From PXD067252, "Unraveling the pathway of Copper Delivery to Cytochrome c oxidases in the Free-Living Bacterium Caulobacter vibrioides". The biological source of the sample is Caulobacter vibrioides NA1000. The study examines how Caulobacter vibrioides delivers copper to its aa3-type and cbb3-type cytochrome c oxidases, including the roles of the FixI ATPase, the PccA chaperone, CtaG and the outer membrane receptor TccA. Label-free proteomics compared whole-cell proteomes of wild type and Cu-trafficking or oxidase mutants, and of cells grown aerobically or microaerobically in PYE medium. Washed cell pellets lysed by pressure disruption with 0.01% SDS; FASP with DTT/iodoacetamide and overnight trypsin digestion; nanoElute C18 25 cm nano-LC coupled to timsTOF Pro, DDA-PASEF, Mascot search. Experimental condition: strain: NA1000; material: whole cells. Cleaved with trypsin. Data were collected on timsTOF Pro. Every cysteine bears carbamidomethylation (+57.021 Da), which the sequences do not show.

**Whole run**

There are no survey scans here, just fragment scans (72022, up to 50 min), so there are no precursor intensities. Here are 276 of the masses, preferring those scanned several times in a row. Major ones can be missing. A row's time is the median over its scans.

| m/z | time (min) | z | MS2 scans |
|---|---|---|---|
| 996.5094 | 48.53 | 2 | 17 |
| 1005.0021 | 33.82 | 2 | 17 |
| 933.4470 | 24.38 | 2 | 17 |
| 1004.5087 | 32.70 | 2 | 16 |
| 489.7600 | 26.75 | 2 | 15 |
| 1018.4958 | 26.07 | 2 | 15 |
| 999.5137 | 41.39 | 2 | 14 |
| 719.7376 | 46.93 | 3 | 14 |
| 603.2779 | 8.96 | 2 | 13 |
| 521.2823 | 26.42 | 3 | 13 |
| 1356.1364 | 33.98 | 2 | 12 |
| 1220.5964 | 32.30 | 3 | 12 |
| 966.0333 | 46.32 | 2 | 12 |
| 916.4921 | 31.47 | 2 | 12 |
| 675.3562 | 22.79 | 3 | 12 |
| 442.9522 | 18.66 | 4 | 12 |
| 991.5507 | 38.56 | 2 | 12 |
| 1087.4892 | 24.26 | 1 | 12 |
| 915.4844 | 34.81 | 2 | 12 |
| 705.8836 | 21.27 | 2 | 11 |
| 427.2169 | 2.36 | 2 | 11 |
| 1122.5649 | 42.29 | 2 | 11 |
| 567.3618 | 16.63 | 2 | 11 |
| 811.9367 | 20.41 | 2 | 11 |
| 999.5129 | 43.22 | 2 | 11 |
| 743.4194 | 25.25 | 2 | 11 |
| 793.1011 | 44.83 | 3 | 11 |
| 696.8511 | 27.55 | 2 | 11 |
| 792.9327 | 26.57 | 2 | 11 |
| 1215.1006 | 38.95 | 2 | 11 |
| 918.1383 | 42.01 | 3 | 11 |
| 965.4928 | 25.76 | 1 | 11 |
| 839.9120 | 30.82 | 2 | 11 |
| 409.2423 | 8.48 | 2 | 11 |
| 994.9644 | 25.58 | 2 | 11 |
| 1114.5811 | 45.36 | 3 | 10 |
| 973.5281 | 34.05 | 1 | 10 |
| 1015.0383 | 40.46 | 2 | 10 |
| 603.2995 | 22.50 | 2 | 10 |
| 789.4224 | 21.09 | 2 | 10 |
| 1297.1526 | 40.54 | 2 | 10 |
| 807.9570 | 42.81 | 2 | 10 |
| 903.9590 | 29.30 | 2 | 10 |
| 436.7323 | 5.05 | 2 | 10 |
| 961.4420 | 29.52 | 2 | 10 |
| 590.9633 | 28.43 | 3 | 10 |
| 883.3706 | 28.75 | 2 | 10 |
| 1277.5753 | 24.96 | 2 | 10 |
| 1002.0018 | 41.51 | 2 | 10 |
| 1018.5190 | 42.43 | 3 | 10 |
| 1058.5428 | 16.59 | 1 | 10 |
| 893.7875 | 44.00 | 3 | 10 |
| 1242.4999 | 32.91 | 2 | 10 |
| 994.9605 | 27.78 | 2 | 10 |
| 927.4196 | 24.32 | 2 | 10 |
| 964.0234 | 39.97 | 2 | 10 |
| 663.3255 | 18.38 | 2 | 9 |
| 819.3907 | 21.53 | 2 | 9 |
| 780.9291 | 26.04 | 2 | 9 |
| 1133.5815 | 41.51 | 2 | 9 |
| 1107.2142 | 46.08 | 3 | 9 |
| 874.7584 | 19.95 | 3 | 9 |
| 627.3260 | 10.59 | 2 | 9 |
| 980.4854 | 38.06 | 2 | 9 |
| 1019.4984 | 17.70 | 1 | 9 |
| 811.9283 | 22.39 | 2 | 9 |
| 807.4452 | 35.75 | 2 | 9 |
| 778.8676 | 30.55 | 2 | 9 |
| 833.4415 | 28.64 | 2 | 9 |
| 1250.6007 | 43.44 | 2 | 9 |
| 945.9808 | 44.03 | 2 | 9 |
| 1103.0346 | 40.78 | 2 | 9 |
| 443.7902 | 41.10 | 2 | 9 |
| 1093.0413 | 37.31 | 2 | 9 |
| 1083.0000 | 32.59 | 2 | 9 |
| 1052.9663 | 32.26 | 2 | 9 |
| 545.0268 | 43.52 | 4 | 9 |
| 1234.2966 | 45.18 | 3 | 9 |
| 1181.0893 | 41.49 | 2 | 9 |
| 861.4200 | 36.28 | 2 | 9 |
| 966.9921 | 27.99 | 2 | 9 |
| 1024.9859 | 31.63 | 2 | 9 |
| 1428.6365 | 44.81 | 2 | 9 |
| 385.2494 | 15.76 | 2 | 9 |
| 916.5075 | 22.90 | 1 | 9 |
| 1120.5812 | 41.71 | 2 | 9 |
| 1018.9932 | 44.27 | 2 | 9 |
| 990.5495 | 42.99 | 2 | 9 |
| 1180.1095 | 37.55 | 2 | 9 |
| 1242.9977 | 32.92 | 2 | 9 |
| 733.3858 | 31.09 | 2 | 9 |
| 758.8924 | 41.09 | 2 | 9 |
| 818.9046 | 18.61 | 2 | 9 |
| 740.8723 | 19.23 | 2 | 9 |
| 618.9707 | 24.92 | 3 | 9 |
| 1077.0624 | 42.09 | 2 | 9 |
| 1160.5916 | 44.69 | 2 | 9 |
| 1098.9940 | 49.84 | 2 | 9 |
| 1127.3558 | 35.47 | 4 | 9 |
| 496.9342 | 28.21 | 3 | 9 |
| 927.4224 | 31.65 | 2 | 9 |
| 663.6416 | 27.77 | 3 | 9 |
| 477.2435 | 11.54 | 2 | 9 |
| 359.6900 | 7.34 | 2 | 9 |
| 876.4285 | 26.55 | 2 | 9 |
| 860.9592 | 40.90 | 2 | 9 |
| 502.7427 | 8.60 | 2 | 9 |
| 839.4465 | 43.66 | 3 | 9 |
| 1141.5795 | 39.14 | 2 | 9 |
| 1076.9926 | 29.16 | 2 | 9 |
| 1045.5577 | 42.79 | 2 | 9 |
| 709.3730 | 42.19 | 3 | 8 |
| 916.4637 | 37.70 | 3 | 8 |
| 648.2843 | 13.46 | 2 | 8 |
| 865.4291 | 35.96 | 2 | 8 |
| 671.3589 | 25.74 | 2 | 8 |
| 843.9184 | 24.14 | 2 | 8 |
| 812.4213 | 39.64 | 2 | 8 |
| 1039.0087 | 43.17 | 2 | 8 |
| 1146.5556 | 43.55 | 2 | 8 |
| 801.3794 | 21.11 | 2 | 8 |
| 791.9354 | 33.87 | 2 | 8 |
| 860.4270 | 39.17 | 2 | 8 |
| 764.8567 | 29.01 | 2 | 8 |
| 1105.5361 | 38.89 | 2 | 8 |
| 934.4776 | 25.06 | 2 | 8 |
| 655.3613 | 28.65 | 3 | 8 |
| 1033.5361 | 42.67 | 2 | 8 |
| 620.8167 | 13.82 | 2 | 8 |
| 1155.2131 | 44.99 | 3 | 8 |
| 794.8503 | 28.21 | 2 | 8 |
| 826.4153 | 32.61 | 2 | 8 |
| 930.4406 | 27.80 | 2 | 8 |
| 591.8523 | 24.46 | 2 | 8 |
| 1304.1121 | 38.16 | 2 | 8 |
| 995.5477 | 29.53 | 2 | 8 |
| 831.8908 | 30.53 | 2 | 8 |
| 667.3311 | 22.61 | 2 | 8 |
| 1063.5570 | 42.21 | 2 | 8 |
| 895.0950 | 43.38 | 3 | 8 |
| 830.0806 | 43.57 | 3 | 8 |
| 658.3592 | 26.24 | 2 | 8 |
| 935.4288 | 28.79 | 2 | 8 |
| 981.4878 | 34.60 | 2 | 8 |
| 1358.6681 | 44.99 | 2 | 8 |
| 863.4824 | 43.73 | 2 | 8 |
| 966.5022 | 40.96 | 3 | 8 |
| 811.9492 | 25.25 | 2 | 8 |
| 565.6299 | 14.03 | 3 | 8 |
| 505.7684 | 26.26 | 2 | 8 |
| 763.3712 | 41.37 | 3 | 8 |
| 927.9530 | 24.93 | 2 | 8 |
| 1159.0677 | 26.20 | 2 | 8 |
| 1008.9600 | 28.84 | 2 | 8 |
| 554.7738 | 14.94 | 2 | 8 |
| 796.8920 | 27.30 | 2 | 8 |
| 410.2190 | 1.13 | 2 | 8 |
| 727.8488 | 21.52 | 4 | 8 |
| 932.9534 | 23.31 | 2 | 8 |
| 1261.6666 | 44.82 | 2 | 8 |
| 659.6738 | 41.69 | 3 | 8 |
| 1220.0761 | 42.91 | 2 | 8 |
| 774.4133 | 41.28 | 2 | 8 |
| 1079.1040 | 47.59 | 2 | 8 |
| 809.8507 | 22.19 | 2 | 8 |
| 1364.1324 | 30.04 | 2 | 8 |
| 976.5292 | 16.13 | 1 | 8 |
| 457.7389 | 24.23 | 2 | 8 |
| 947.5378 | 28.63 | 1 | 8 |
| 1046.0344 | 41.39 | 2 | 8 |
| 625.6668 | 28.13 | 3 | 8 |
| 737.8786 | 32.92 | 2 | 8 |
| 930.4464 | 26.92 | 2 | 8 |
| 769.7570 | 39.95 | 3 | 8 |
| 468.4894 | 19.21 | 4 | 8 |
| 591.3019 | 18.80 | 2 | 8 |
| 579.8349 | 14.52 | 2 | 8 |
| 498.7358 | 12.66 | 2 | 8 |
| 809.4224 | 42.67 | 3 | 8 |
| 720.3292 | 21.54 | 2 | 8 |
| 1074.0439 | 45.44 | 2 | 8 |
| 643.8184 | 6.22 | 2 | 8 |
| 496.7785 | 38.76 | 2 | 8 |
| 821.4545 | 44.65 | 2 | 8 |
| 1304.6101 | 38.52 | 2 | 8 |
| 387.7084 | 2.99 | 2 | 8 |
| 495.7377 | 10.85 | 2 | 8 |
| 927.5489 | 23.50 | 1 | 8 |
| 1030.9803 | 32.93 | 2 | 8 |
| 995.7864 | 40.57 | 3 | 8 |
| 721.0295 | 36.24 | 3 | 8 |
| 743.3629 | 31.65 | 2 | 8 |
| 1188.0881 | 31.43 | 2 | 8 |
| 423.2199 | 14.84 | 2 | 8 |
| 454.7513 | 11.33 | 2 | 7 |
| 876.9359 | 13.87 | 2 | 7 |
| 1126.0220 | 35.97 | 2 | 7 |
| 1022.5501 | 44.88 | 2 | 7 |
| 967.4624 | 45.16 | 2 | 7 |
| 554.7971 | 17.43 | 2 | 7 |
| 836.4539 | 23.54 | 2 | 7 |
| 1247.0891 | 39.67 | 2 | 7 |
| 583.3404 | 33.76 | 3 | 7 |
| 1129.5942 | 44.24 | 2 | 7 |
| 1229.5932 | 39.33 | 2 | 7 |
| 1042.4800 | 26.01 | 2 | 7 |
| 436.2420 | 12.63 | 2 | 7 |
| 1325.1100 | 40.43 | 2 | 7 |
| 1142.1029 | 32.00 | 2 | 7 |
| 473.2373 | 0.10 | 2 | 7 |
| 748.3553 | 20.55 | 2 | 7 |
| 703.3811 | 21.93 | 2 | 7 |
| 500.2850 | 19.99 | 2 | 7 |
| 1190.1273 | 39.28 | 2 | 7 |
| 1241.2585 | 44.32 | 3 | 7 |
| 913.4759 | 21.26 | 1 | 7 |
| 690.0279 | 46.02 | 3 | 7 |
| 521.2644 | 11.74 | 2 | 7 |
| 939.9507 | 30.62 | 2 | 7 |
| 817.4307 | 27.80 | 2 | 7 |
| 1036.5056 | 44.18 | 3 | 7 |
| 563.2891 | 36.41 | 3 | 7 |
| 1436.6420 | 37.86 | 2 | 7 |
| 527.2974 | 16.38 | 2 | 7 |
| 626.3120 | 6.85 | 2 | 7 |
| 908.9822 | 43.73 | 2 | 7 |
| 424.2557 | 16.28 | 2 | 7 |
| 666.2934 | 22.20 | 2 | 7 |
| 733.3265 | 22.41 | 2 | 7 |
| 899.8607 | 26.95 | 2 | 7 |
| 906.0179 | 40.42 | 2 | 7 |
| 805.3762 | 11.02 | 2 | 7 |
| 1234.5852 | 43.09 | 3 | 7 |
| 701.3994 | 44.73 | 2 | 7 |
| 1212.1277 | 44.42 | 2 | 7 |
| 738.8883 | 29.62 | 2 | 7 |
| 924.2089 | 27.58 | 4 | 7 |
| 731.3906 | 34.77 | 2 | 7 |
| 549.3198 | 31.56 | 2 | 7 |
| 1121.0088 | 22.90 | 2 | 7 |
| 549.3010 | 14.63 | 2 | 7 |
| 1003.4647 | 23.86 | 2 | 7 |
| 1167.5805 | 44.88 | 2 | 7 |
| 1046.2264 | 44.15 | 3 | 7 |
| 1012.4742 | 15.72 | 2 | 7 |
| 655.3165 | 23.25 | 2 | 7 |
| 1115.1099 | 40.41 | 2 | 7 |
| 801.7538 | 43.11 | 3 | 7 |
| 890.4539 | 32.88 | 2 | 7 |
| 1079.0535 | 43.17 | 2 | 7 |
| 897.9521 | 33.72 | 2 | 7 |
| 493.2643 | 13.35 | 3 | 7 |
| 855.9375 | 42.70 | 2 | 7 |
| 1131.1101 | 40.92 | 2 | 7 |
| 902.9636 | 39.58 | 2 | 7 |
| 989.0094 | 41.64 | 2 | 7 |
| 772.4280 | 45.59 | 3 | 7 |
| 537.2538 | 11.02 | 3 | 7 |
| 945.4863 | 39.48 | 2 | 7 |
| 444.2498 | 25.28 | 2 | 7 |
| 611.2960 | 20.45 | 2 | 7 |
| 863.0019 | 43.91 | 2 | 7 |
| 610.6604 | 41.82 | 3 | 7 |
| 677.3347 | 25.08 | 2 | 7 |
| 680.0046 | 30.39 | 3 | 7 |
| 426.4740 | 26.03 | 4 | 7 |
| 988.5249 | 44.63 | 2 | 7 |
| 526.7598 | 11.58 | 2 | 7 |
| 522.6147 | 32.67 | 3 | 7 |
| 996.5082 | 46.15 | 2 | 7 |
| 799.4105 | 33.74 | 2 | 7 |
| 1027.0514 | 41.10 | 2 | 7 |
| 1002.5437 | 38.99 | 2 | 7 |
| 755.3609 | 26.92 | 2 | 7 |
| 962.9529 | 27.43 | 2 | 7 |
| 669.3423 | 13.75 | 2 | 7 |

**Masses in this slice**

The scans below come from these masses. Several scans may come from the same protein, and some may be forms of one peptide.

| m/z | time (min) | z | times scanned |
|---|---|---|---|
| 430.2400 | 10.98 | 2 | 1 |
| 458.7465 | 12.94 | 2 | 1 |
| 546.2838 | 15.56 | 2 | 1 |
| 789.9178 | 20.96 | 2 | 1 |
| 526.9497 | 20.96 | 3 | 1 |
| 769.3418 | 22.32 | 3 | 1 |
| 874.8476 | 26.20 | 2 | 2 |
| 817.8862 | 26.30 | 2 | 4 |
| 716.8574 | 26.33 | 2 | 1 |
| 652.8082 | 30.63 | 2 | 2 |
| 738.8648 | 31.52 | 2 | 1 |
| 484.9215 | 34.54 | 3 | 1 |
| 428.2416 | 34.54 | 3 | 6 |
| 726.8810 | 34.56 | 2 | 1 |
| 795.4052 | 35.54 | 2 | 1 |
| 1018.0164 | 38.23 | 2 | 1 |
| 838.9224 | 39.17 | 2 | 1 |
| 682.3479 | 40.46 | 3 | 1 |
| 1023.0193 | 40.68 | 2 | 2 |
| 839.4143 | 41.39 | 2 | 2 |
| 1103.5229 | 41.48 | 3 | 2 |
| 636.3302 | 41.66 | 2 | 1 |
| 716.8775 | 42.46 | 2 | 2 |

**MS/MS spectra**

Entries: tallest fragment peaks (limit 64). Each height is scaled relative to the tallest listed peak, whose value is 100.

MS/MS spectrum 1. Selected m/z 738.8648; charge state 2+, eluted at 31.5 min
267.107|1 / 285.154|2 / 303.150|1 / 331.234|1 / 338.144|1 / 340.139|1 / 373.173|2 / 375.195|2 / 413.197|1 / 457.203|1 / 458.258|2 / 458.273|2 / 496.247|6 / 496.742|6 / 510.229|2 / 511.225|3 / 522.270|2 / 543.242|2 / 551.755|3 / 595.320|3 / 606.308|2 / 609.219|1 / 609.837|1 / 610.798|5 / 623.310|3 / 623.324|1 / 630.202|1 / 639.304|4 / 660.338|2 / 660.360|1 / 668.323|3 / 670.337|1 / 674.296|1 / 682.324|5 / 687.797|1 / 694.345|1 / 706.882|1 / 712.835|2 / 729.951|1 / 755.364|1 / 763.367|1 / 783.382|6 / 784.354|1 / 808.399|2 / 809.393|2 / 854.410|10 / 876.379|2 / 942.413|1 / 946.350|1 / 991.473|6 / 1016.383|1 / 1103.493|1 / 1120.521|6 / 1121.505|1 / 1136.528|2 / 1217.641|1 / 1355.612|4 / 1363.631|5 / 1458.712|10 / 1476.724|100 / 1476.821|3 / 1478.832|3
Labelled peaks: 375.195 y3, 522.270 y4, 783.382 y6, 854.410 y7, 991.473 y8, 496.247 y8 2+, 1120.521 y9, 1363.631 y12, 682.324 y12 2+, 623.310 b6, 694.345 b7, 808.399 b8, 1103.493 y9-NH3, 551.755 y9-H2O 2+, 303.150 b6-H2O 2+, 595.320 a6, 1476.724 precursor, 338.144 internal EHA, 373.173 internal SGVE
Top hit: LSGVEHANFFEAR
Chance of being right: 0.99
Source protein: Ribonucleoside-diphosphate reductase subunit beta (CCNA_00261, A0A0H3C4U9)

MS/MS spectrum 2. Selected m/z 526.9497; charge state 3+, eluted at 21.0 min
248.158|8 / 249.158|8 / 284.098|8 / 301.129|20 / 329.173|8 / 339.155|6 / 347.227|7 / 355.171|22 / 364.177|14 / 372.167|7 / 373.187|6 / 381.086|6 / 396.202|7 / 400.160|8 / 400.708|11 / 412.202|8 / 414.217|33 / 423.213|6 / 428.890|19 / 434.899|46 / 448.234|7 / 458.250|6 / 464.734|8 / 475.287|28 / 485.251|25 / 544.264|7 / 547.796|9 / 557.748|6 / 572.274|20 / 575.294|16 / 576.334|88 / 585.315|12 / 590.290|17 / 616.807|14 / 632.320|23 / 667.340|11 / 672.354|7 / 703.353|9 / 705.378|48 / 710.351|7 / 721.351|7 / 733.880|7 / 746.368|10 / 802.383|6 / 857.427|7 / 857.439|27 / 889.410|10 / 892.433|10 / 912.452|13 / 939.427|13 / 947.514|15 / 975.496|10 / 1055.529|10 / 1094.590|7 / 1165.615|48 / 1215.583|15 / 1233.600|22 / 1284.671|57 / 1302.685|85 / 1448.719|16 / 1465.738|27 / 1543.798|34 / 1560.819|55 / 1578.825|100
Labelled peaks: 248.158 y2, 347.227 y3, 475.287 y5, 576.334 y6, 705.378 y7, 947.514 y9, 1094.590 y10, 547.796 y10 2+, 1165.615 y11, 1302.685 y12, 434.899 y12 3+, 1465.738 y13, 414.217 b3, 485.251 b4, 632.320 b5, 746.368 b6, 616.807 b11 2+, 1284.671 y12-H2O, 1448.719 y13-NH3, 396.202 b3-H2O, 857.427 b7-NH3, 544.264 b9-NH3 2+, 572.274 b10-H2O 2+, 1215.583 b11-NH3, 249.158 a2, 1578.825 precursor, 301.129 internal YH, 372.167 internal YHA
Top hit: LYHAFNKETGAVTK
Chance of being right: 0.99
Source protein: Ribonucleoside-diphosphate reductase subunit beta (CCNA_00261, A0A0H3C4U9)

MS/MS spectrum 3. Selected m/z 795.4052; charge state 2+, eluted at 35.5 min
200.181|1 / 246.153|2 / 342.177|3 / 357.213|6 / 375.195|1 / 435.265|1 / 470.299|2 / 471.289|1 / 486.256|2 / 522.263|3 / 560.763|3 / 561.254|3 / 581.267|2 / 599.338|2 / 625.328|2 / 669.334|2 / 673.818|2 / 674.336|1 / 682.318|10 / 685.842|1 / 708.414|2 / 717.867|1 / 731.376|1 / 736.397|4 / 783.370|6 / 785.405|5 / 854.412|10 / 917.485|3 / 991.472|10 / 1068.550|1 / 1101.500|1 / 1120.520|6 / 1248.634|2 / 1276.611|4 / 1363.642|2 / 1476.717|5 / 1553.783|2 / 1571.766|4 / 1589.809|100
Against scan 1, the neutral mass is about 113.08 Da heavier. The peaks in common include that scan's y3, y4, y6, y7, y8, y9, y12 and y12 2+. Shifted by that mass: scan 1's b6 to 736.397 (b7 here).
Labelled peaks: 246.153 y2, 375.195 y3, 522.263 y4, 669.334 y5, 783.370 y6, 854.412 y7, 991.472 y8, 1120.520 y9, 560.763 y9 2+, 1276.611 y11, 1363.642 y12, 682.318 y12 2+, 1476.717 y13, 470.299 b5, 599.338 b6, 736.397 b7, 1068.550 b10, 673.818 y12-NH3 2+, 1589.809 precursor, 357.213 internal LSGV
Top hit: LLSGVEHANFFEAR
Chance of being right: 0.99
Source protein: Ribonucleoside-diphosphate reductase subunit beta (CCNA_00261, A0A0H3C4U9)

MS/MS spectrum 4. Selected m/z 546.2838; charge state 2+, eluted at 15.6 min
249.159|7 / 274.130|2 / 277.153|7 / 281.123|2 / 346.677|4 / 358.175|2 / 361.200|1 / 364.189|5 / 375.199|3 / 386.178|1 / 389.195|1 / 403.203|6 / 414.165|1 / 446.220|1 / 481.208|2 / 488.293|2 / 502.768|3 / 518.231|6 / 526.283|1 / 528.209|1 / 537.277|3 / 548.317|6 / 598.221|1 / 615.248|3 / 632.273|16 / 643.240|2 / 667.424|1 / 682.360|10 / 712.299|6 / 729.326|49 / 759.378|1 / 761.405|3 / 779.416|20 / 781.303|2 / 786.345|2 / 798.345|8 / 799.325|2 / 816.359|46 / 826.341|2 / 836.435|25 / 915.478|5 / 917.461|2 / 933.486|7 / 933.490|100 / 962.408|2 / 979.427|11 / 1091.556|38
Labelled peaks: 375.199 y3, 682.360 y6, 779.416 y7, 836.435 y8, 933.490 y9, 502.768 y10 2+, 358.175 y3-NH3, 761.405 y7-H2O, 915.478 y9-H2O, 537.277 precursor-H2O 2+, 1091.556 precursor, 389.195 internal PGPH
Top hit: SAPGPHGIAER
Chance of being right: 0.99
Source protein: TetR-family transcriptional regulator (CCNA_00959, A0A0H3C519)

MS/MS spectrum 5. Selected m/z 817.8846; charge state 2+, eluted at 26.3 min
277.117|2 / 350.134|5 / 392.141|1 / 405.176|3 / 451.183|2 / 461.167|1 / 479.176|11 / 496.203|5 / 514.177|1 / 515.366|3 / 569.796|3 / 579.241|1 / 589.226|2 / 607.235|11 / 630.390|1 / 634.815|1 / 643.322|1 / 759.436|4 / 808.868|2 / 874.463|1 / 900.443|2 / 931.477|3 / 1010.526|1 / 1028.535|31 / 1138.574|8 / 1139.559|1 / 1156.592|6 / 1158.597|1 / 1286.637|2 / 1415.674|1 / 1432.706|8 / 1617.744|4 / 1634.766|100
Labelled peaks: 515.366 y4, 630.390 y5, 759.436 y6, 874.463 y7, 931.477 y8, 1028.535 y9, 1156.592 y10, 643.322 y11 2+, 1432.706 y12, 350.134 b3, 479.176 b4, 607.235 b5, 1010.526 y9-H2O, 1138.574 y10-H2O, 1139.559 y10-NH3, 569.796 y10-H2O 2+, 634.815 y11-NH3 2+, 1415.674 y12-NH3, 461.167 b4-H2O, 589.226 b5-H2O, 451.183 a4, 579.241 a5, 1634.766 precursor, 277.117 internal FE, 392.141 internal DFE, 405.176 internal FEQ, 514.177 internal PGDED
Top hit: SDFEQPGDEDVLRK
Chance of being right: 0.99
Source protein: DUF1476 domain-containing protein (CCNA_02575, A0A0H3CAW0)

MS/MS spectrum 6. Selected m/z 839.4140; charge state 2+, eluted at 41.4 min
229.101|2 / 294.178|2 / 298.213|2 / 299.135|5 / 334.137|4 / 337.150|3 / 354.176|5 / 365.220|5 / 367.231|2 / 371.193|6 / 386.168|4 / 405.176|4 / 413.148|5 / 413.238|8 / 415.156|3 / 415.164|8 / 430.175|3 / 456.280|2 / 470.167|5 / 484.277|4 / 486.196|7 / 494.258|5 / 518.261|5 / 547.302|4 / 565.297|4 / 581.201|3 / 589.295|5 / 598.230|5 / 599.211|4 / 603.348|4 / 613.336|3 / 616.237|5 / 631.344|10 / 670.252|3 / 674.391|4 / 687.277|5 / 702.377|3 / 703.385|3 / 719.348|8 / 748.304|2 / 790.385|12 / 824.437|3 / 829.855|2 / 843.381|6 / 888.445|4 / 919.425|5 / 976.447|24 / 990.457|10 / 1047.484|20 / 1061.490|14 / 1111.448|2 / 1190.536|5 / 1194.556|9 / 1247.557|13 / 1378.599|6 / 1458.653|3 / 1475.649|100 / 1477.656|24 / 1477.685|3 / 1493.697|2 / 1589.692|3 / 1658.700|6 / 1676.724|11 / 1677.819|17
Labelled peaks: 547.302 y5, 719.348 y7, 790.385 y8, 919.425 y9, 976.447 y10, 1047.484 y11, 1194.556 y12, 1493.697 y15, 298.213 b3, 413.238 b4, 484.277 b5, 631.344 b6, 702.377 b7, 888.445 b9, 613.336 b6-H2O, 456.280 a5, 603.348 a6, 1677.819 precursor, 334.137 internal DAF, 405.176 internal DAFA
Top hit: ALLDAFAGEAGDAAVMR
Chance of being right: 0.99
Source protein: TetR-family transcriptional regulator (CCNA_00959, A0A0H3C519)
Further peaks fit a co-eluting peptide: SNPMGEAFDYAEAFK, charge 2, m/z 838.86; its peaks: 294.178 y2, 299.135 b3, 365.220 y3, 430.175 b4, 494.258 y4, 565.297 y5, 616.237 b6, 687.277 b7, 843.381 y7, 990.457 y8, 1061.490 y9, 1190.536 y10, 1247.557 y11, 1378.599 y12, 1475.649 y13, 1589.692 y14

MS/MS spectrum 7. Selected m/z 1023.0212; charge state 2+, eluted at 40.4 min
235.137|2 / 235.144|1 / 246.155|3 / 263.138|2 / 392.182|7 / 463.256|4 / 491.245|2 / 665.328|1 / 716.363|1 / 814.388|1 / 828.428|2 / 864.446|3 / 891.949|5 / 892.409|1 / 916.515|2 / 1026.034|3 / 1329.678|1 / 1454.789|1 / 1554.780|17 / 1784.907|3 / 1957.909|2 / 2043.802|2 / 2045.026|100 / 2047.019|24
Labelled peaks: 246.155 y2, 916.515 y8, 1329.678 y11, 1554.780 y14, 891.949 y16 2+, 263.138 b2, 392.182 b3, 491.245 b4, 716.363 b7, 1454.789 b13, 235.144 a2, 463.256 a4, 2045.026 precursor
Top hit: YVEVPGAFHEILVETDAR
Chance of being right: 0.90
Source protein: Lysophospholipase L2 (CCNA_02336, A0A0H3CAE8)

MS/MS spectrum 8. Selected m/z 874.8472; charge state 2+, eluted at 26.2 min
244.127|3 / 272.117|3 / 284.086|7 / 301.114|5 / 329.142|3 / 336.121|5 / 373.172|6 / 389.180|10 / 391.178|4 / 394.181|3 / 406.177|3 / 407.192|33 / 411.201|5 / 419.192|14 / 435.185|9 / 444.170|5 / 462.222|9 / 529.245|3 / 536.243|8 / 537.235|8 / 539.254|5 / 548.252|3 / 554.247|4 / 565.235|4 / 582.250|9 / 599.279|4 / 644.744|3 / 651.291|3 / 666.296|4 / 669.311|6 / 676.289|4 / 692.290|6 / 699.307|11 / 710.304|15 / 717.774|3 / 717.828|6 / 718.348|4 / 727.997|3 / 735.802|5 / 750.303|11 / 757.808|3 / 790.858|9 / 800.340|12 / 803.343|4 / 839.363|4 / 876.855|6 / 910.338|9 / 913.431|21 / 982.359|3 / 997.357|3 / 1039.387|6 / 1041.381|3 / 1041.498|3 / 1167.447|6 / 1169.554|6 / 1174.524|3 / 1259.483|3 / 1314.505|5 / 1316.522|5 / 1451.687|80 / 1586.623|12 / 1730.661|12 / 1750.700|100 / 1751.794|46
Labelled peaks: no assignments
Top hit: no peptide assigned

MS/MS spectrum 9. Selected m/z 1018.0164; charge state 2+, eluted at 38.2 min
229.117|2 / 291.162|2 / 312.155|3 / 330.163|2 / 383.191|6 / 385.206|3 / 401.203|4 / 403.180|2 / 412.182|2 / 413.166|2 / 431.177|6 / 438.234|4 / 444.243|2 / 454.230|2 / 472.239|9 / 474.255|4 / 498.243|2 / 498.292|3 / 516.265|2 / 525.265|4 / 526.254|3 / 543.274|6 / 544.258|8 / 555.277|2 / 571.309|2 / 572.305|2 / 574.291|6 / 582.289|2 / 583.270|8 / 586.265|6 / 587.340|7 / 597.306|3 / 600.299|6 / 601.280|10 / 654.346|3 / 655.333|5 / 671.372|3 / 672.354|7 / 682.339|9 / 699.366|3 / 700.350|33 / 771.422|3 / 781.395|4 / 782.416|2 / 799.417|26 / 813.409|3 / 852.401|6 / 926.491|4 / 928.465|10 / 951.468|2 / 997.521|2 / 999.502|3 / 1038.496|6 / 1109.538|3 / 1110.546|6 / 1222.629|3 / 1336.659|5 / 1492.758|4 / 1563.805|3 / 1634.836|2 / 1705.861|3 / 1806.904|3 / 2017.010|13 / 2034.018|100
Labelled peaks: 291.162 y3, 438.234 y4, 852.401 y7, 951.468 y8, 1038.496 y9, 1109.538 y10, 555.277 y10 2+, 1222.629 y11, 1336.659 y12, 1492.758 y14, 1563.805 y15, 1634.836 y16, 1705.861 y17, 1806.904 y18, 229.117 b2, 330.163 b3, 401.203 b4, 472.239 b5, 543.274 b6, 600.299 b7, 699.366 b8, 813.409 b9, 926.491 b10, 997.521 b11, 799.417 b16 2+, 312.155 b3-H2O, 383.191 b4-H2O, 454.230 b5-H2O, 525.265 b6-H2O, 582.289 b7-H2O, 444.243 a5, 572.305 a7, 671.372 a8
Top hit: DITAAAGVNLASVNYHFGSK
Chance of being right: 0.99
Source protein: TetR-family transcriptional regulator (CCNA_02161, A0A0H3C9Q1)

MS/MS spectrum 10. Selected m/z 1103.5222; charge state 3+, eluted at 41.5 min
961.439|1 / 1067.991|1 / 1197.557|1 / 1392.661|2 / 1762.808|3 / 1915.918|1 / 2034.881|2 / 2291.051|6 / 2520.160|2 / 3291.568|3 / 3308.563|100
Labelled peaks: 1915.918 y17, 2291.051 y20, 2520.160 y22, 3308.563 precursor
Top hit: VGLAGEYVQTPYDPLTQTFQGDGLTHDETR
Chance of being right: 0.60
Source protein: Lysophospholipase L2 (CCNA_02336, A0A0H3CAE8), if the peptide is right

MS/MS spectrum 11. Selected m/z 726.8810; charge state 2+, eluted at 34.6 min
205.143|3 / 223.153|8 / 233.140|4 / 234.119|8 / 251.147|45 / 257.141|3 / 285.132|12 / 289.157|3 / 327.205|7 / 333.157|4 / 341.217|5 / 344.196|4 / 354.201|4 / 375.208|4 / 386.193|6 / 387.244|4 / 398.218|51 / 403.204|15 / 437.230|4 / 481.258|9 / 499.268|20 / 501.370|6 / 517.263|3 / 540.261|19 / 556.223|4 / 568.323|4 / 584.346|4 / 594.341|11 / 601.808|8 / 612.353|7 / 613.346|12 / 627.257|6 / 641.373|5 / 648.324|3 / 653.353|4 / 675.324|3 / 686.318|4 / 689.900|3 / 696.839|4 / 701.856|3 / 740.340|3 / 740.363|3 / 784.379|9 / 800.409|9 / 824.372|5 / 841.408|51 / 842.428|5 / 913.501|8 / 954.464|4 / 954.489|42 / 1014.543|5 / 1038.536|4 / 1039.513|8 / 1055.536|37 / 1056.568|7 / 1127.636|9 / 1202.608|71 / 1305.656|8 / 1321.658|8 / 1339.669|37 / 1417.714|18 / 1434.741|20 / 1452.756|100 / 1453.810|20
Labelled peaks: 289.157 y2, 403.204 y3, 540.261 y4, 653.353 y5, 784.379 y6, 841.408 y7, 954.489 y8, 1055.536 y9, 1202.608 y10, 601.808 y10 2+, 1339.669 y11, 251.147 b2, 398.218 b3, 499.268 b4, 612.353 b5, 800.409 b7, 913.501 b8, 824.372 y7-NH3, 1321.658 y11-H2O, 233.140 b2-H2O, 481.258 b4-H2O, 594.341 b5-H2O, 223.153 a2, 1452.756 precursor, 257.141 internal HF-CO, 285.132 internal HF
Top hit: LHFTLGMLHNNR
Chance of being right: 0.99
Source protein: TetR-family transcriptional regulator (CCNA_02161, A0A0H3C9Q1)

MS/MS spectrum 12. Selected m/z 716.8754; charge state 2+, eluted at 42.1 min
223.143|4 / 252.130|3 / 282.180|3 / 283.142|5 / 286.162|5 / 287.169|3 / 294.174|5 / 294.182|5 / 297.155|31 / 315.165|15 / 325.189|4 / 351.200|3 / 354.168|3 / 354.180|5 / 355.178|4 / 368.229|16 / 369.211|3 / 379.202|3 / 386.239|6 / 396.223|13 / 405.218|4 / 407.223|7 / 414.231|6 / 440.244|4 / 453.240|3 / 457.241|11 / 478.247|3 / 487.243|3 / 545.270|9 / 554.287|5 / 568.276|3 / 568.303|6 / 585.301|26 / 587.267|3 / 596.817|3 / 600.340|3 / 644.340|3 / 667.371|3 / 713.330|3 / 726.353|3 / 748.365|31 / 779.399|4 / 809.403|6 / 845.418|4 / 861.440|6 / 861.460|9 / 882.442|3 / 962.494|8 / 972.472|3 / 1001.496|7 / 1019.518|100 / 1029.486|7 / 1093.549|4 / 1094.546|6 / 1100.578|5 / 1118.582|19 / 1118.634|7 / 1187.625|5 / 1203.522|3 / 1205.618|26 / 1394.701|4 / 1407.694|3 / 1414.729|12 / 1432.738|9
Labelled peaks: 294.182 y2, 457.241 y3, 585.301 y4, 748.365 y5, 962.494 y7, 1019.518 y8, 1118.582 y9, 1205.618 y10, 315.165 b4, 414.231 b5, 568.276 y4-NH3, 1001.496 y8-H2O, 1100.578 y9-H2O, 644.340 y11-NH3 2+, 297.155 b4-H2O, 396.223 b5-H2O, 453.240 b6-H2O, 554.287 b7-H2O, 667.371 b8-H2O, 287.169 a4, 386.239 a5, 1432.738 precursor
Top hit: AGVSVGTLYQYFK
Chance of being right: 0.99
Source protein: TetR-family transcriptional regulator (CCNA_00959, A0A0H3C519)

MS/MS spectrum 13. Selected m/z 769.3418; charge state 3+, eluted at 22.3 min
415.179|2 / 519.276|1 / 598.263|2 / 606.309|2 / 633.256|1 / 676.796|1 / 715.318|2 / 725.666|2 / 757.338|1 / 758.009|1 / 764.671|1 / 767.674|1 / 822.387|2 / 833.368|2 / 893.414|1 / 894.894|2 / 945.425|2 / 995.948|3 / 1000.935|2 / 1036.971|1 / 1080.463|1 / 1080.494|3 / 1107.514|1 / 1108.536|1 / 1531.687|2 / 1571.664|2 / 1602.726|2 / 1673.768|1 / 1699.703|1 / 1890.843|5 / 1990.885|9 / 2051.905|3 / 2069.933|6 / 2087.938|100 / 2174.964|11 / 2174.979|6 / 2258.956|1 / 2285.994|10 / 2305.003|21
Labelled peaks: 519.276 y5, 606.309 y6, 822.387 y8, 893.414 y9, 1107.514 y11, 1531.687 y15, 1602.726 y16, 1673.768 y17, 894.894 y18 2+, 945.425 y19 2+, 1990.885 y20, 995.948 y20 2+, 2087.938 y21, 2174.964 y22, 725.666 y22 3+, 633.256 b6, 1571.664 b16, 1080.463 b22 2+, 757.338 y15-H2O 2+, 2069.933 y21-H2O, 415.179 internal PTTD
Top hit: MSPTTDAAASHEVDASESEAATK
Chance of being right: 0.99
Source protein: TetR-family transcriptional regulator (CCNA_02161, A0A0H3C9Q1)

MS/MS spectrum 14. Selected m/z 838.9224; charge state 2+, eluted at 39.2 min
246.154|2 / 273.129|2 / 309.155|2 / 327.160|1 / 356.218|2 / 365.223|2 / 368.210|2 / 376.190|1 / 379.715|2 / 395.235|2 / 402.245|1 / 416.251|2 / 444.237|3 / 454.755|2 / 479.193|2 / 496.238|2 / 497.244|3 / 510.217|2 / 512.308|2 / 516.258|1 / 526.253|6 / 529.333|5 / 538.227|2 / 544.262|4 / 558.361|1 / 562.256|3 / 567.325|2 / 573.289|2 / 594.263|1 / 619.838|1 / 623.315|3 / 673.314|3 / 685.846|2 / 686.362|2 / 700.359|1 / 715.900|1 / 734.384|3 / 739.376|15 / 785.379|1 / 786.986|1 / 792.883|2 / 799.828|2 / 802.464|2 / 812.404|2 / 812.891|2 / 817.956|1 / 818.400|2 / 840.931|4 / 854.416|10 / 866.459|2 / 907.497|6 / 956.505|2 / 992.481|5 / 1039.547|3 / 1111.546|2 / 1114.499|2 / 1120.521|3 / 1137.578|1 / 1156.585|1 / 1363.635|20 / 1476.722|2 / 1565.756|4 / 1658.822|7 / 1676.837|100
Compared with scan 3, this peptide measures about 87.03 Da heavier. Shared peaks include scan 3's y2, y7, y9, y12 and y13. Moved by the same mass: scan 3's b6 to 686.362 (b7 here).
Labelled peaks: 246.154 y2, 854.416 y7, 496.238 y8 2+, 1120.521 y9, 1363.635 y12, 1476.722 y13, 686.362 b7, 673.314 y12-H2O 2+, 1137.578 b11-H2O, 1676.837 precursor
Top hit: SLLSGVEHANFFEAR
Chance of being right: 0.70
Source protein: Ribonucleoside-diphosphate reductase subunit beta (CCNA_00261, A0A0H3C4U9), if the peptide is right

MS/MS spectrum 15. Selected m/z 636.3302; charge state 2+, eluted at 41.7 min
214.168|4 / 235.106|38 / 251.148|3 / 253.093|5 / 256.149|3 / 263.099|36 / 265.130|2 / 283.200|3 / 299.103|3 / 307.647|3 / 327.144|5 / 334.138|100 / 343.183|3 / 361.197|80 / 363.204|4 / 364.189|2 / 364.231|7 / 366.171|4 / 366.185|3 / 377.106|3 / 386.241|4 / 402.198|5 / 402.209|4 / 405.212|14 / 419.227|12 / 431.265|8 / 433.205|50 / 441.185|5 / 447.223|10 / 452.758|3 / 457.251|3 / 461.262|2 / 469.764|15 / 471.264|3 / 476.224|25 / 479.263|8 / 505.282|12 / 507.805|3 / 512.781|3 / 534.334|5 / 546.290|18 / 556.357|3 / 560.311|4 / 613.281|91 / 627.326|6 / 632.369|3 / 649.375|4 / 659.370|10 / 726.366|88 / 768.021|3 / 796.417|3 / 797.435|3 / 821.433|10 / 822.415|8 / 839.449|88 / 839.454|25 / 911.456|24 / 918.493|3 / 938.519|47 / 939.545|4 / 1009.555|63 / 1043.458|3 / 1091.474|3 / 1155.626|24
Labelled peaks: 361.197 y2, 476.224 y3, 613.281 y4, 726.366 y5, 839.454 y6, 938.519 y7, 469.764 y7 2+, 1009.555 y8, 505.282 y8 2+, 263.099 b2, 334.138 b3, 433.205 b4, 546.290 b5, 659.370 b6, 911.456 b8, 821.433 y6-H2O, 822.415 y6-NH3, 447.223 b8-H2O 2+, 235.106 a2, 405.212 a4, 627.326 precursor-H2O 2+, 251.148 internal LH, 253.093 internal HD, 364.231 internal LLH, 431.265 internal FAVL, 479.263 internal LLHD
Top hit: DFAVLLHDWR
Chance of being right: 0.99
Source protein: Lysophospholipase L2 (CCNA_02336, A0A0H3CAE8)

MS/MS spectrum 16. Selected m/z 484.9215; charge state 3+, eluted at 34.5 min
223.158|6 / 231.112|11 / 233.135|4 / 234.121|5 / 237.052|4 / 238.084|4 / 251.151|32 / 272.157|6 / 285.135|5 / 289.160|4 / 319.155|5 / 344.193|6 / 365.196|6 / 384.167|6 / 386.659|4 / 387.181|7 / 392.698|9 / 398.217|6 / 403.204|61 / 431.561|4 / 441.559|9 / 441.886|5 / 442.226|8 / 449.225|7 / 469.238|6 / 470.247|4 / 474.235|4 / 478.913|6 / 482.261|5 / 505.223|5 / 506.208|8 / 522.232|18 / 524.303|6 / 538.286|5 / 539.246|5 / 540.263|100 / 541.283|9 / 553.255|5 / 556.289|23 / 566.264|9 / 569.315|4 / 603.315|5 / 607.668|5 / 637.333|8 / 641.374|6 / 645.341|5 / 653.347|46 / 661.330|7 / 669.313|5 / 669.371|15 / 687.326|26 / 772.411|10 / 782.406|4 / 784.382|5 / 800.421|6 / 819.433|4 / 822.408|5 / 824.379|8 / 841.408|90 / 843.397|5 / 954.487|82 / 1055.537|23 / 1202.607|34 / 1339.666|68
Same neutral mass as scan 11, at another charge and at about the same time. The peaks in common include scan 11's y4, y5, y6, y7, y8, y9, y10 and y11.
Labelled peaks: 289.160 y2, 403.204 y3, 540.263 y4, 653.347 y5, 784.382 y6, 392.698 y6 2+, 841.408 y7, 954.487 y8, 1055.537 y9, 1202.607 y10, 1339.666 y11, 251.151 b2, 398.217 b3, 669.371 b6, 800.421 b7, 824.379 y7-NH3, 469.238 y8-NH3 2+, 661.330 y11-H2O 2+, 233.135 b2-H2O, 782.406 b7-H2O, 223.158 a2, 641.374 a6, 772.411 a7, 478.913 precursor-H2O 3+, 272.157 internal TLG, 285.135 internal HF
Top hit: LHFTLGMLHNNR
Chance of being right: 0.99
Source protein: TetR-family transcriptional regulator (CCNA_02161, A0A0H3C9Q1)

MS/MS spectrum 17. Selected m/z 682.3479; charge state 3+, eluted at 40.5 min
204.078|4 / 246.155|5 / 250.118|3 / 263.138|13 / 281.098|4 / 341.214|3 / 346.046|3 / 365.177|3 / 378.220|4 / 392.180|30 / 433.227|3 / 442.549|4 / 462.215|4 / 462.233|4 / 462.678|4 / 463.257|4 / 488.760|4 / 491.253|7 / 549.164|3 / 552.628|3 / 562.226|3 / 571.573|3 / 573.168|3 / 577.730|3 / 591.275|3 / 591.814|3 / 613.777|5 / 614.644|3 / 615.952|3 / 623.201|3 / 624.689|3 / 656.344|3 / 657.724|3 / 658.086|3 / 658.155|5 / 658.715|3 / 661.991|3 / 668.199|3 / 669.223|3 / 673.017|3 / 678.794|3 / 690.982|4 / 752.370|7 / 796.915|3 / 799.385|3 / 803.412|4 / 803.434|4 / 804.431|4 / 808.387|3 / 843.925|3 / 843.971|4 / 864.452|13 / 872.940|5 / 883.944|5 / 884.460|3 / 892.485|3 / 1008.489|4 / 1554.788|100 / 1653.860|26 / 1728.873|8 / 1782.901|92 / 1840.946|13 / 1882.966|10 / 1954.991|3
Same neutral mass as scan 7, in a different charge state and at about the same time. Recurring here: scan 7's b2, b3, b4, y2 and y14.
Labelled peaks: 246.155 y2, 462.233 y4, 591.275 y5, 803.434 y7, 591.814 y10 2+, 1554.788 y14, 1653.860 y15, 1782.901 y16, 263.138 b2, 392.180 b3, 491.253 b4, 656.344 y11-H2O 2+, 463.257 a4
Top hit: YVEVPGAFHEILVETDAR
Chance of being right: 0.90
Source protein: Lysophospholipase L2 (CCNA_02336, A0A0H3CAE8)

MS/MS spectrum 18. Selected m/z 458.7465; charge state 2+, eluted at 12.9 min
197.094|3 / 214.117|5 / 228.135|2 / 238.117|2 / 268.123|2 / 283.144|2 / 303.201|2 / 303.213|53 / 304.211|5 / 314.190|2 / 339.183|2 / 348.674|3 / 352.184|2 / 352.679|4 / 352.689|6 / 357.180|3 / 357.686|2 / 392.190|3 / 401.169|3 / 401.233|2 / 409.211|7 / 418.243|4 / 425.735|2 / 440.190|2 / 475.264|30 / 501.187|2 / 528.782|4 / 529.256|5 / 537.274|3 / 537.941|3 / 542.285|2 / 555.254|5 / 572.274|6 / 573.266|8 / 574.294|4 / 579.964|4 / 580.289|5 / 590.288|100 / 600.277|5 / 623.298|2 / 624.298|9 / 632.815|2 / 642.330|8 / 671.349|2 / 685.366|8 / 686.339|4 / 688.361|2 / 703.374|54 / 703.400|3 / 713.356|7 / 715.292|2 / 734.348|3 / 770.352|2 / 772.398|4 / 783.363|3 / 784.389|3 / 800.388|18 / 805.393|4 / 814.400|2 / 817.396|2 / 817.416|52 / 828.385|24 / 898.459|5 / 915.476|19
Labelled peaks: 303.213 y2, 418.243 y3, 475.264 y4, 590.288 y5, 703.374 y6, 817.416 y7, 409.211 y7 2+, 214.117 b2, 572.274 y5-H2O, 573.266 y5-NH3, 685.366 y6-H2O, 800.388 y7-NH3, 197.094 b2-NH3, 228.135 internal NI, 401.169 internal IDGD
Top hit: VNIDGDKR
Chance of being right: 0.99
Source protein: TonB-dependent outer membrane receptor (CCNA_02106, A0A0H3C874)

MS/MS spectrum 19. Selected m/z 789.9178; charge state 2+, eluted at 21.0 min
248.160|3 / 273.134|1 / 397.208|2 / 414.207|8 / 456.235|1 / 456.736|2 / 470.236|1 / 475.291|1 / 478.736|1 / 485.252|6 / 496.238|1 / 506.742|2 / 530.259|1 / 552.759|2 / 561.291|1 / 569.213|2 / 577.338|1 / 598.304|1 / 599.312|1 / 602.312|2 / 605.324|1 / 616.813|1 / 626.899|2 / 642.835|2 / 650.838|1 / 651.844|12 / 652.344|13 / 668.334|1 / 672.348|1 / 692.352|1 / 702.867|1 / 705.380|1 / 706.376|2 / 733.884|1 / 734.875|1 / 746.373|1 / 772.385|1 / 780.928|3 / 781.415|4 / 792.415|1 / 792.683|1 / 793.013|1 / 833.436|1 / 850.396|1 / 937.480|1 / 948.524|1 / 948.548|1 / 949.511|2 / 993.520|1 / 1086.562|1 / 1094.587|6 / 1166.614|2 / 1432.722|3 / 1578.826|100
The same neutral mass as scan 2, at another charge and at about the same time. Shared peaks include scan 2's b3, b4, b6, b11 2+, y2, y5, y7 and y10.
Labelled peaks: 248.160 y2, 475.291 y5, 705.380 y7, 1094.587 y10, 651.844 y12 2+, 414.207 b3, 485.252 b4, 746.373 b6, 616.813 b11 2+, 1432.722 b13, 642.835 y12-H2O 2+, 781.415 precursor-NH3 2+, 1578.826 precursor, 652.344 y12 2+ isotope
Top hit: LYHAFNKETGAVTK
Chance of being right: 0.99
Source protein: Ribonucleoside-diphosphate reductase subunit beta (CCNA_00261, A0A0H3C4U9)

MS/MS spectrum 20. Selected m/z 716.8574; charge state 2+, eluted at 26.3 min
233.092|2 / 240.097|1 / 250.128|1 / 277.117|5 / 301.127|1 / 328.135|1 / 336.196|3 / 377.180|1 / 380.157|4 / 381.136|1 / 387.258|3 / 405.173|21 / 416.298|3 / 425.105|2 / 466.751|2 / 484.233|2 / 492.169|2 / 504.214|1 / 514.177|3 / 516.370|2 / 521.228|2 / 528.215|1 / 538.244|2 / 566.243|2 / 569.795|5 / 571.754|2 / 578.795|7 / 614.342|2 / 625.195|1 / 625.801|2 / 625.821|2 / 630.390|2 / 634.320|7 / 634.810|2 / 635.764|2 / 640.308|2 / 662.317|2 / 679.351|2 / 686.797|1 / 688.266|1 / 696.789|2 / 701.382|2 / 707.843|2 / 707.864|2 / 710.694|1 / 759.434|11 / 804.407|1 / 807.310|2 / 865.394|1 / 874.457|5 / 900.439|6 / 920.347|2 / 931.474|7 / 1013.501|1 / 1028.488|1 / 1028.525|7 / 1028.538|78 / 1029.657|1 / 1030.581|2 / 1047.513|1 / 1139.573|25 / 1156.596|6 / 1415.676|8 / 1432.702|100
Against scan 5, this peptide measures about 202.05 Da lighter. Recurring here: that scan's y5, y6, y7, y8, y9 and y10. Moved by the same mass: scan 5's b4 to 277.117 (b2 here), b5 to 405.173 (b3 here).
Labelled peaks: 416.298 y3, 630.390 y5, 759.434 y6, 874.457 y7, 931.474 y8, 1028.538 y9, 1156.596 y10, 578.795 y10 2+, 277.117 b2, 405.173 b3, 1139.573 y10-NH3, 569.795 y10-H2O 2+, 634.320 y11-H2O 2+, 634.810 b11-H2O 2+, 377.180 a3, 707.843 precursor-H2O 2+, 1432.702 precursor, 514.177 internal PGDED
Top hit: FEQPGDEDVLRK
Chance of being right: 0.99
Source protein: DUF1476 domain-containing protein (CCNA_02575, A0A0H3CAW0)

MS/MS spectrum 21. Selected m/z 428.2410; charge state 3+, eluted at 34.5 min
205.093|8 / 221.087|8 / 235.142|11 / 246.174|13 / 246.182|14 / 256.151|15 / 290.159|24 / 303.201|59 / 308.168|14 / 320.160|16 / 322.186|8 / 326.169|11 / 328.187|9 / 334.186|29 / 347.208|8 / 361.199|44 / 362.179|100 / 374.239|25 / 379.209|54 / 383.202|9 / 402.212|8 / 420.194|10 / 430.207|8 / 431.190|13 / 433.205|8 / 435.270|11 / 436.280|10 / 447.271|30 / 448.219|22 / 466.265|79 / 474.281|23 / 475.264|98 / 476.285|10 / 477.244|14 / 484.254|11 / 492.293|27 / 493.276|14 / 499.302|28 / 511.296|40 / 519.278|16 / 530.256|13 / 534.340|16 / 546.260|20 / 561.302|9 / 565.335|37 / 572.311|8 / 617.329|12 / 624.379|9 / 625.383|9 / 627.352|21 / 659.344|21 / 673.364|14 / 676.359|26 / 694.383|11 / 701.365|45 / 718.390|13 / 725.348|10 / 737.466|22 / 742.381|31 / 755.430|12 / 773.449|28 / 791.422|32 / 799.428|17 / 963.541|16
Labelled peaks: 246.182 y2, 303.201 y3, 466.265 y4, 565.335 y5, 694.383 y6, 791.422 y7, 379.209 b3, 492.293 b4, 718.390 b6, 519.278 b9 2+, 676.359 y6-H2O, 361.199 b3-H2O, 362.179 b3-NH3, 474.281 b4-H2O, 475.264 b4-NH3, 572.311 b5-NH3, 701.365 b6-NH3, 320.160 internal VYG, 326.169 internal PEV, 477.244 internal HLPE, 546.260 internal PEVYG
Top hit: QLHLPEVYGVK
Chance of being right: 0.99
Source protein: Ribonucleoside-diphosphate reductase subunit beta (CCNA_00261, A0A0H3C4U9)
Further peaks fit a co-eluting peptide: KGFDVLIHAVGK, charge 3, m/z 428.59; its peaks: 374.239 y4, 448.219 b4, 511.296 y5, 737.466 y7

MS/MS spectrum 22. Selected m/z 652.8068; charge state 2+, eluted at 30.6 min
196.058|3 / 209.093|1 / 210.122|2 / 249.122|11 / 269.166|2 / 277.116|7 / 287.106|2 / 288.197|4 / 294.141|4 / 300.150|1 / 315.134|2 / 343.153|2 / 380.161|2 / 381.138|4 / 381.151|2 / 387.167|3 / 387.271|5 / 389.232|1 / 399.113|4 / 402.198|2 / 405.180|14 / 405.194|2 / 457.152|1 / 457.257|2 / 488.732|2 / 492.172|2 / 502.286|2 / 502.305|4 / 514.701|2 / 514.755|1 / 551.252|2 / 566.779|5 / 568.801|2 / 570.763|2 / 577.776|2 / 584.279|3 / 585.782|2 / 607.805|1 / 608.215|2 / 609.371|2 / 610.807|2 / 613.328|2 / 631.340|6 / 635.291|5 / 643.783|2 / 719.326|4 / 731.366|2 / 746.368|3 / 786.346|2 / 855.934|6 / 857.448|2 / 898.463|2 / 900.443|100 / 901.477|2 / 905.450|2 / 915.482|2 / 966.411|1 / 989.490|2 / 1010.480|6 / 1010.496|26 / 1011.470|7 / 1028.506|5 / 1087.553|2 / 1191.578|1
Against scan 20, this peptide measures about 128.10 Da lighter. Recurring here: scan 20's b2 and b3. Shifted by that mass: scan 20's y3 to 288.197 (y2 here), y6 to 631.340 (y5 here), y7 to 746.368 (y6 here), y9 to 900.443 (y8 here), y10 to 1028.506 (y9 here).
Labelled peaks: 288.197 y2, 387.271 y3, 502.305 y4, 631.340 y5, 746.368 y6, 402.198 y7 2+, 900.443 y8, 1028.506 y9, 514.755 y9 2+, 277.116 b2, 405.180 b3, 613.328 y5-H2O, 1010.496 y9-H2O, 1011.470 y9-NH3, 570.763 y10-NH3 2+, 387.167 b3-H2O, 249.122 a2
Top hit: FEQPGDEDVLR
Chance of being right: 0.99
Source protein: DUF1476 domain-containing protein (CCNA_02575, A0A0H3CAW0)

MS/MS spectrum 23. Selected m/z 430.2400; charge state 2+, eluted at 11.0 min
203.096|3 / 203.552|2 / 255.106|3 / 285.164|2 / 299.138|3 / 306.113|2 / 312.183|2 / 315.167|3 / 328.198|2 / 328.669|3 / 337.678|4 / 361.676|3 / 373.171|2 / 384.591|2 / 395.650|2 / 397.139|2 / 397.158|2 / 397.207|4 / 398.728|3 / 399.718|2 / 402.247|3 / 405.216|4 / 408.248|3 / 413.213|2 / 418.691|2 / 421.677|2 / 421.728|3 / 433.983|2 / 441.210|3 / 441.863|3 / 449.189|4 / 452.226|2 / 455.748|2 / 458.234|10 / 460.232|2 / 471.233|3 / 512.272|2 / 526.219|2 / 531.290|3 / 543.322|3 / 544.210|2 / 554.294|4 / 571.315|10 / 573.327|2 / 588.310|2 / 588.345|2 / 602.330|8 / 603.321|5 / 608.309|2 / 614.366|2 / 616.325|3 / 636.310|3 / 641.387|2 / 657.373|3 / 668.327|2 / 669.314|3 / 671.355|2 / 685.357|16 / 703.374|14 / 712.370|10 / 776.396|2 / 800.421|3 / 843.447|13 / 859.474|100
Labelled peaks: 402.247 y3, 531.290 y4, 602.330 y5, 703.374 y6, 458.234 b4, 571.315 b5, 685.357 b6, 441.210 b4-NH3, 554.294 b5-NH3, 668.327 b6-NH3, 543.322 a5, 657.373 a6, 421.728 precursor-NH3 2+, 859.474 precursor
Top hit: RTAELNR
Chance of being right: 0.99
Source protein: TetR-family transcriptional regulator (CCNA_02161, A0A0H3C9Q1)

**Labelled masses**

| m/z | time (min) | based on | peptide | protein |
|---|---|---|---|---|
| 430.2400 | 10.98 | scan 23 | RTAELNR | TetR-family transcriptional regulator (A0A0H3C9Q1) |
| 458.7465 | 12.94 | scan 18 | VNIDGDKR | TonB-dependent outer membrane receptor (A0A0H3C874) |
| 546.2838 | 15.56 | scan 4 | SAPGPHGIAER | TetR-family transcriptional regulator (A0A0H3C519) |
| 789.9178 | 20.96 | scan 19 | LYHAFNKETGAVTK | Ribonucleoside-diphosphate reductase subunit beta (A0A0H3C4U9) |
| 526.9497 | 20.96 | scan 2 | LYHAFNKETGAVTK | Ribonucleoside-diphosphate reductase subunit beta (A0A0H3C4U9) |
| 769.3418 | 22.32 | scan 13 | MSPTTDAAASHEVDASESEAATK | TetR-family transcriptional regulator (A0A0H3C9Q1) |
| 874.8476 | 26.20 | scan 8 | unknown | - |
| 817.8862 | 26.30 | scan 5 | SDFEQPGDEDVLRK | DUF1476 domain-containing protein (A0A0H3CAW0) |
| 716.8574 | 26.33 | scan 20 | FEQPGDEDVLRK | DUF1476 domain-containing protein (A0A0H3CAW0) |
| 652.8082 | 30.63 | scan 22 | FEQPGDEDVLR | DUF1476 domain-containing protein (A0A0H3CAW0) |
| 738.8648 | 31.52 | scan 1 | LSGVEHANFFEAR | Ribonucleoside-diphosphate reductase subunit beta (A0A0H3C4U9) |
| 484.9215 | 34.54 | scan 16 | LHFTLGMLHNNR | TetR-family transcriptional regulator (A0A0H3C9Q1) |
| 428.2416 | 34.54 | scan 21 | QLHLPEVYGVK | Ribonucleoside-diphosphate reductase subunit beta (A0A0H3C4U9) |
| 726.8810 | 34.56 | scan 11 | LHFTLGMLHNNR | TetR-family transcriptional regulator (A0A0H3C9Q1) |
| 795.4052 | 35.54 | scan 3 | LLSGVEHANFFEAR | Ribonucleoside-diphosphate reductase subunit beta (A0A0H3C4U9) |
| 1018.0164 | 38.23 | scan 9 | DITAAAGVNLASVNYHFGSK | TetR-family transcriptional regulator (A0A0H3C9Q1) |
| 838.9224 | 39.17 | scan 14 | SLLSGVEHANFFEAR (uncertain) | Ribonucleoside-diphosphate reductase subunit beta (A0A0H3C4U9), if the peptide is right |
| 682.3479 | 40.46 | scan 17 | YVEVPGAFHEILVETDAR | Lysophospholipase L2 (A0A0H3CAE8) |
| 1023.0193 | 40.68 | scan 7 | YVEVPGAFHEILVETDAR | Lysophospholipase L2 (A0A0H3CAE8) |
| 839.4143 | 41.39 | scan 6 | ALLDAFAGEAGDAAVMR | TetR-family transcriptional regulator (A0A0H3C519) |
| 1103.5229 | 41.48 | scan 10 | VGLAGEYVQTPYDPLTQTFQGDGLTHDETR (uncertain) | Lysophospholipase L2 (A0A0H3CAE8), if the peptide is right |
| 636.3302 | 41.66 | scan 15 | DFAVLLHDWR | Lysophospholipase L2 (A0A0H3CAE8) |
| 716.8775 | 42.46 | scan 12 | AGVSVGTLYQYFK | TetR-family transcriptional regulator (A0A0H3C519) |

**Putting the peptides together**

- Scans 1, 2, 3, 19 and 21: 4 peptides of Ribonucleoside-diphosphate reductase subunit beta (CCNA_00261, A0A0H3C4U9). These scans cover residues 211-224, 276-286 and 296-309 of its 347 residues. Scan 14 may belong here too.
- Scans 4, 6 and 12: 3 peptides of TetR-family transcriptional regulator (CCNA_00959, A0A0H3C519). These scans cover residues 46-58, 112-128 and 199-209 of its 212 residues.
- Scans 5, 20 and 22: 3 peptides of DUF1476 domain-containing protein (CCNA_02575, A0A0H3CAW0). These scans cover residues 56-69 of its 104 residues.
- Scans 7, 15 and 17: 2 peptides of Lysophospholipase L2 (CCNA_02336, A0A0H3CAE8). These scans cover residues 71-80 and 281-298 of its 326 residues. Scan 10 may belong here too.
- Scans 9, 11, 13, 16 and 23: 4 peptides of TetR-family transcriptional regulator (CCNA_02161, A0A0H3C9Q1). These scans cover residues 1-23, 46-65, 76-82 and 174-185 of its 222 residues.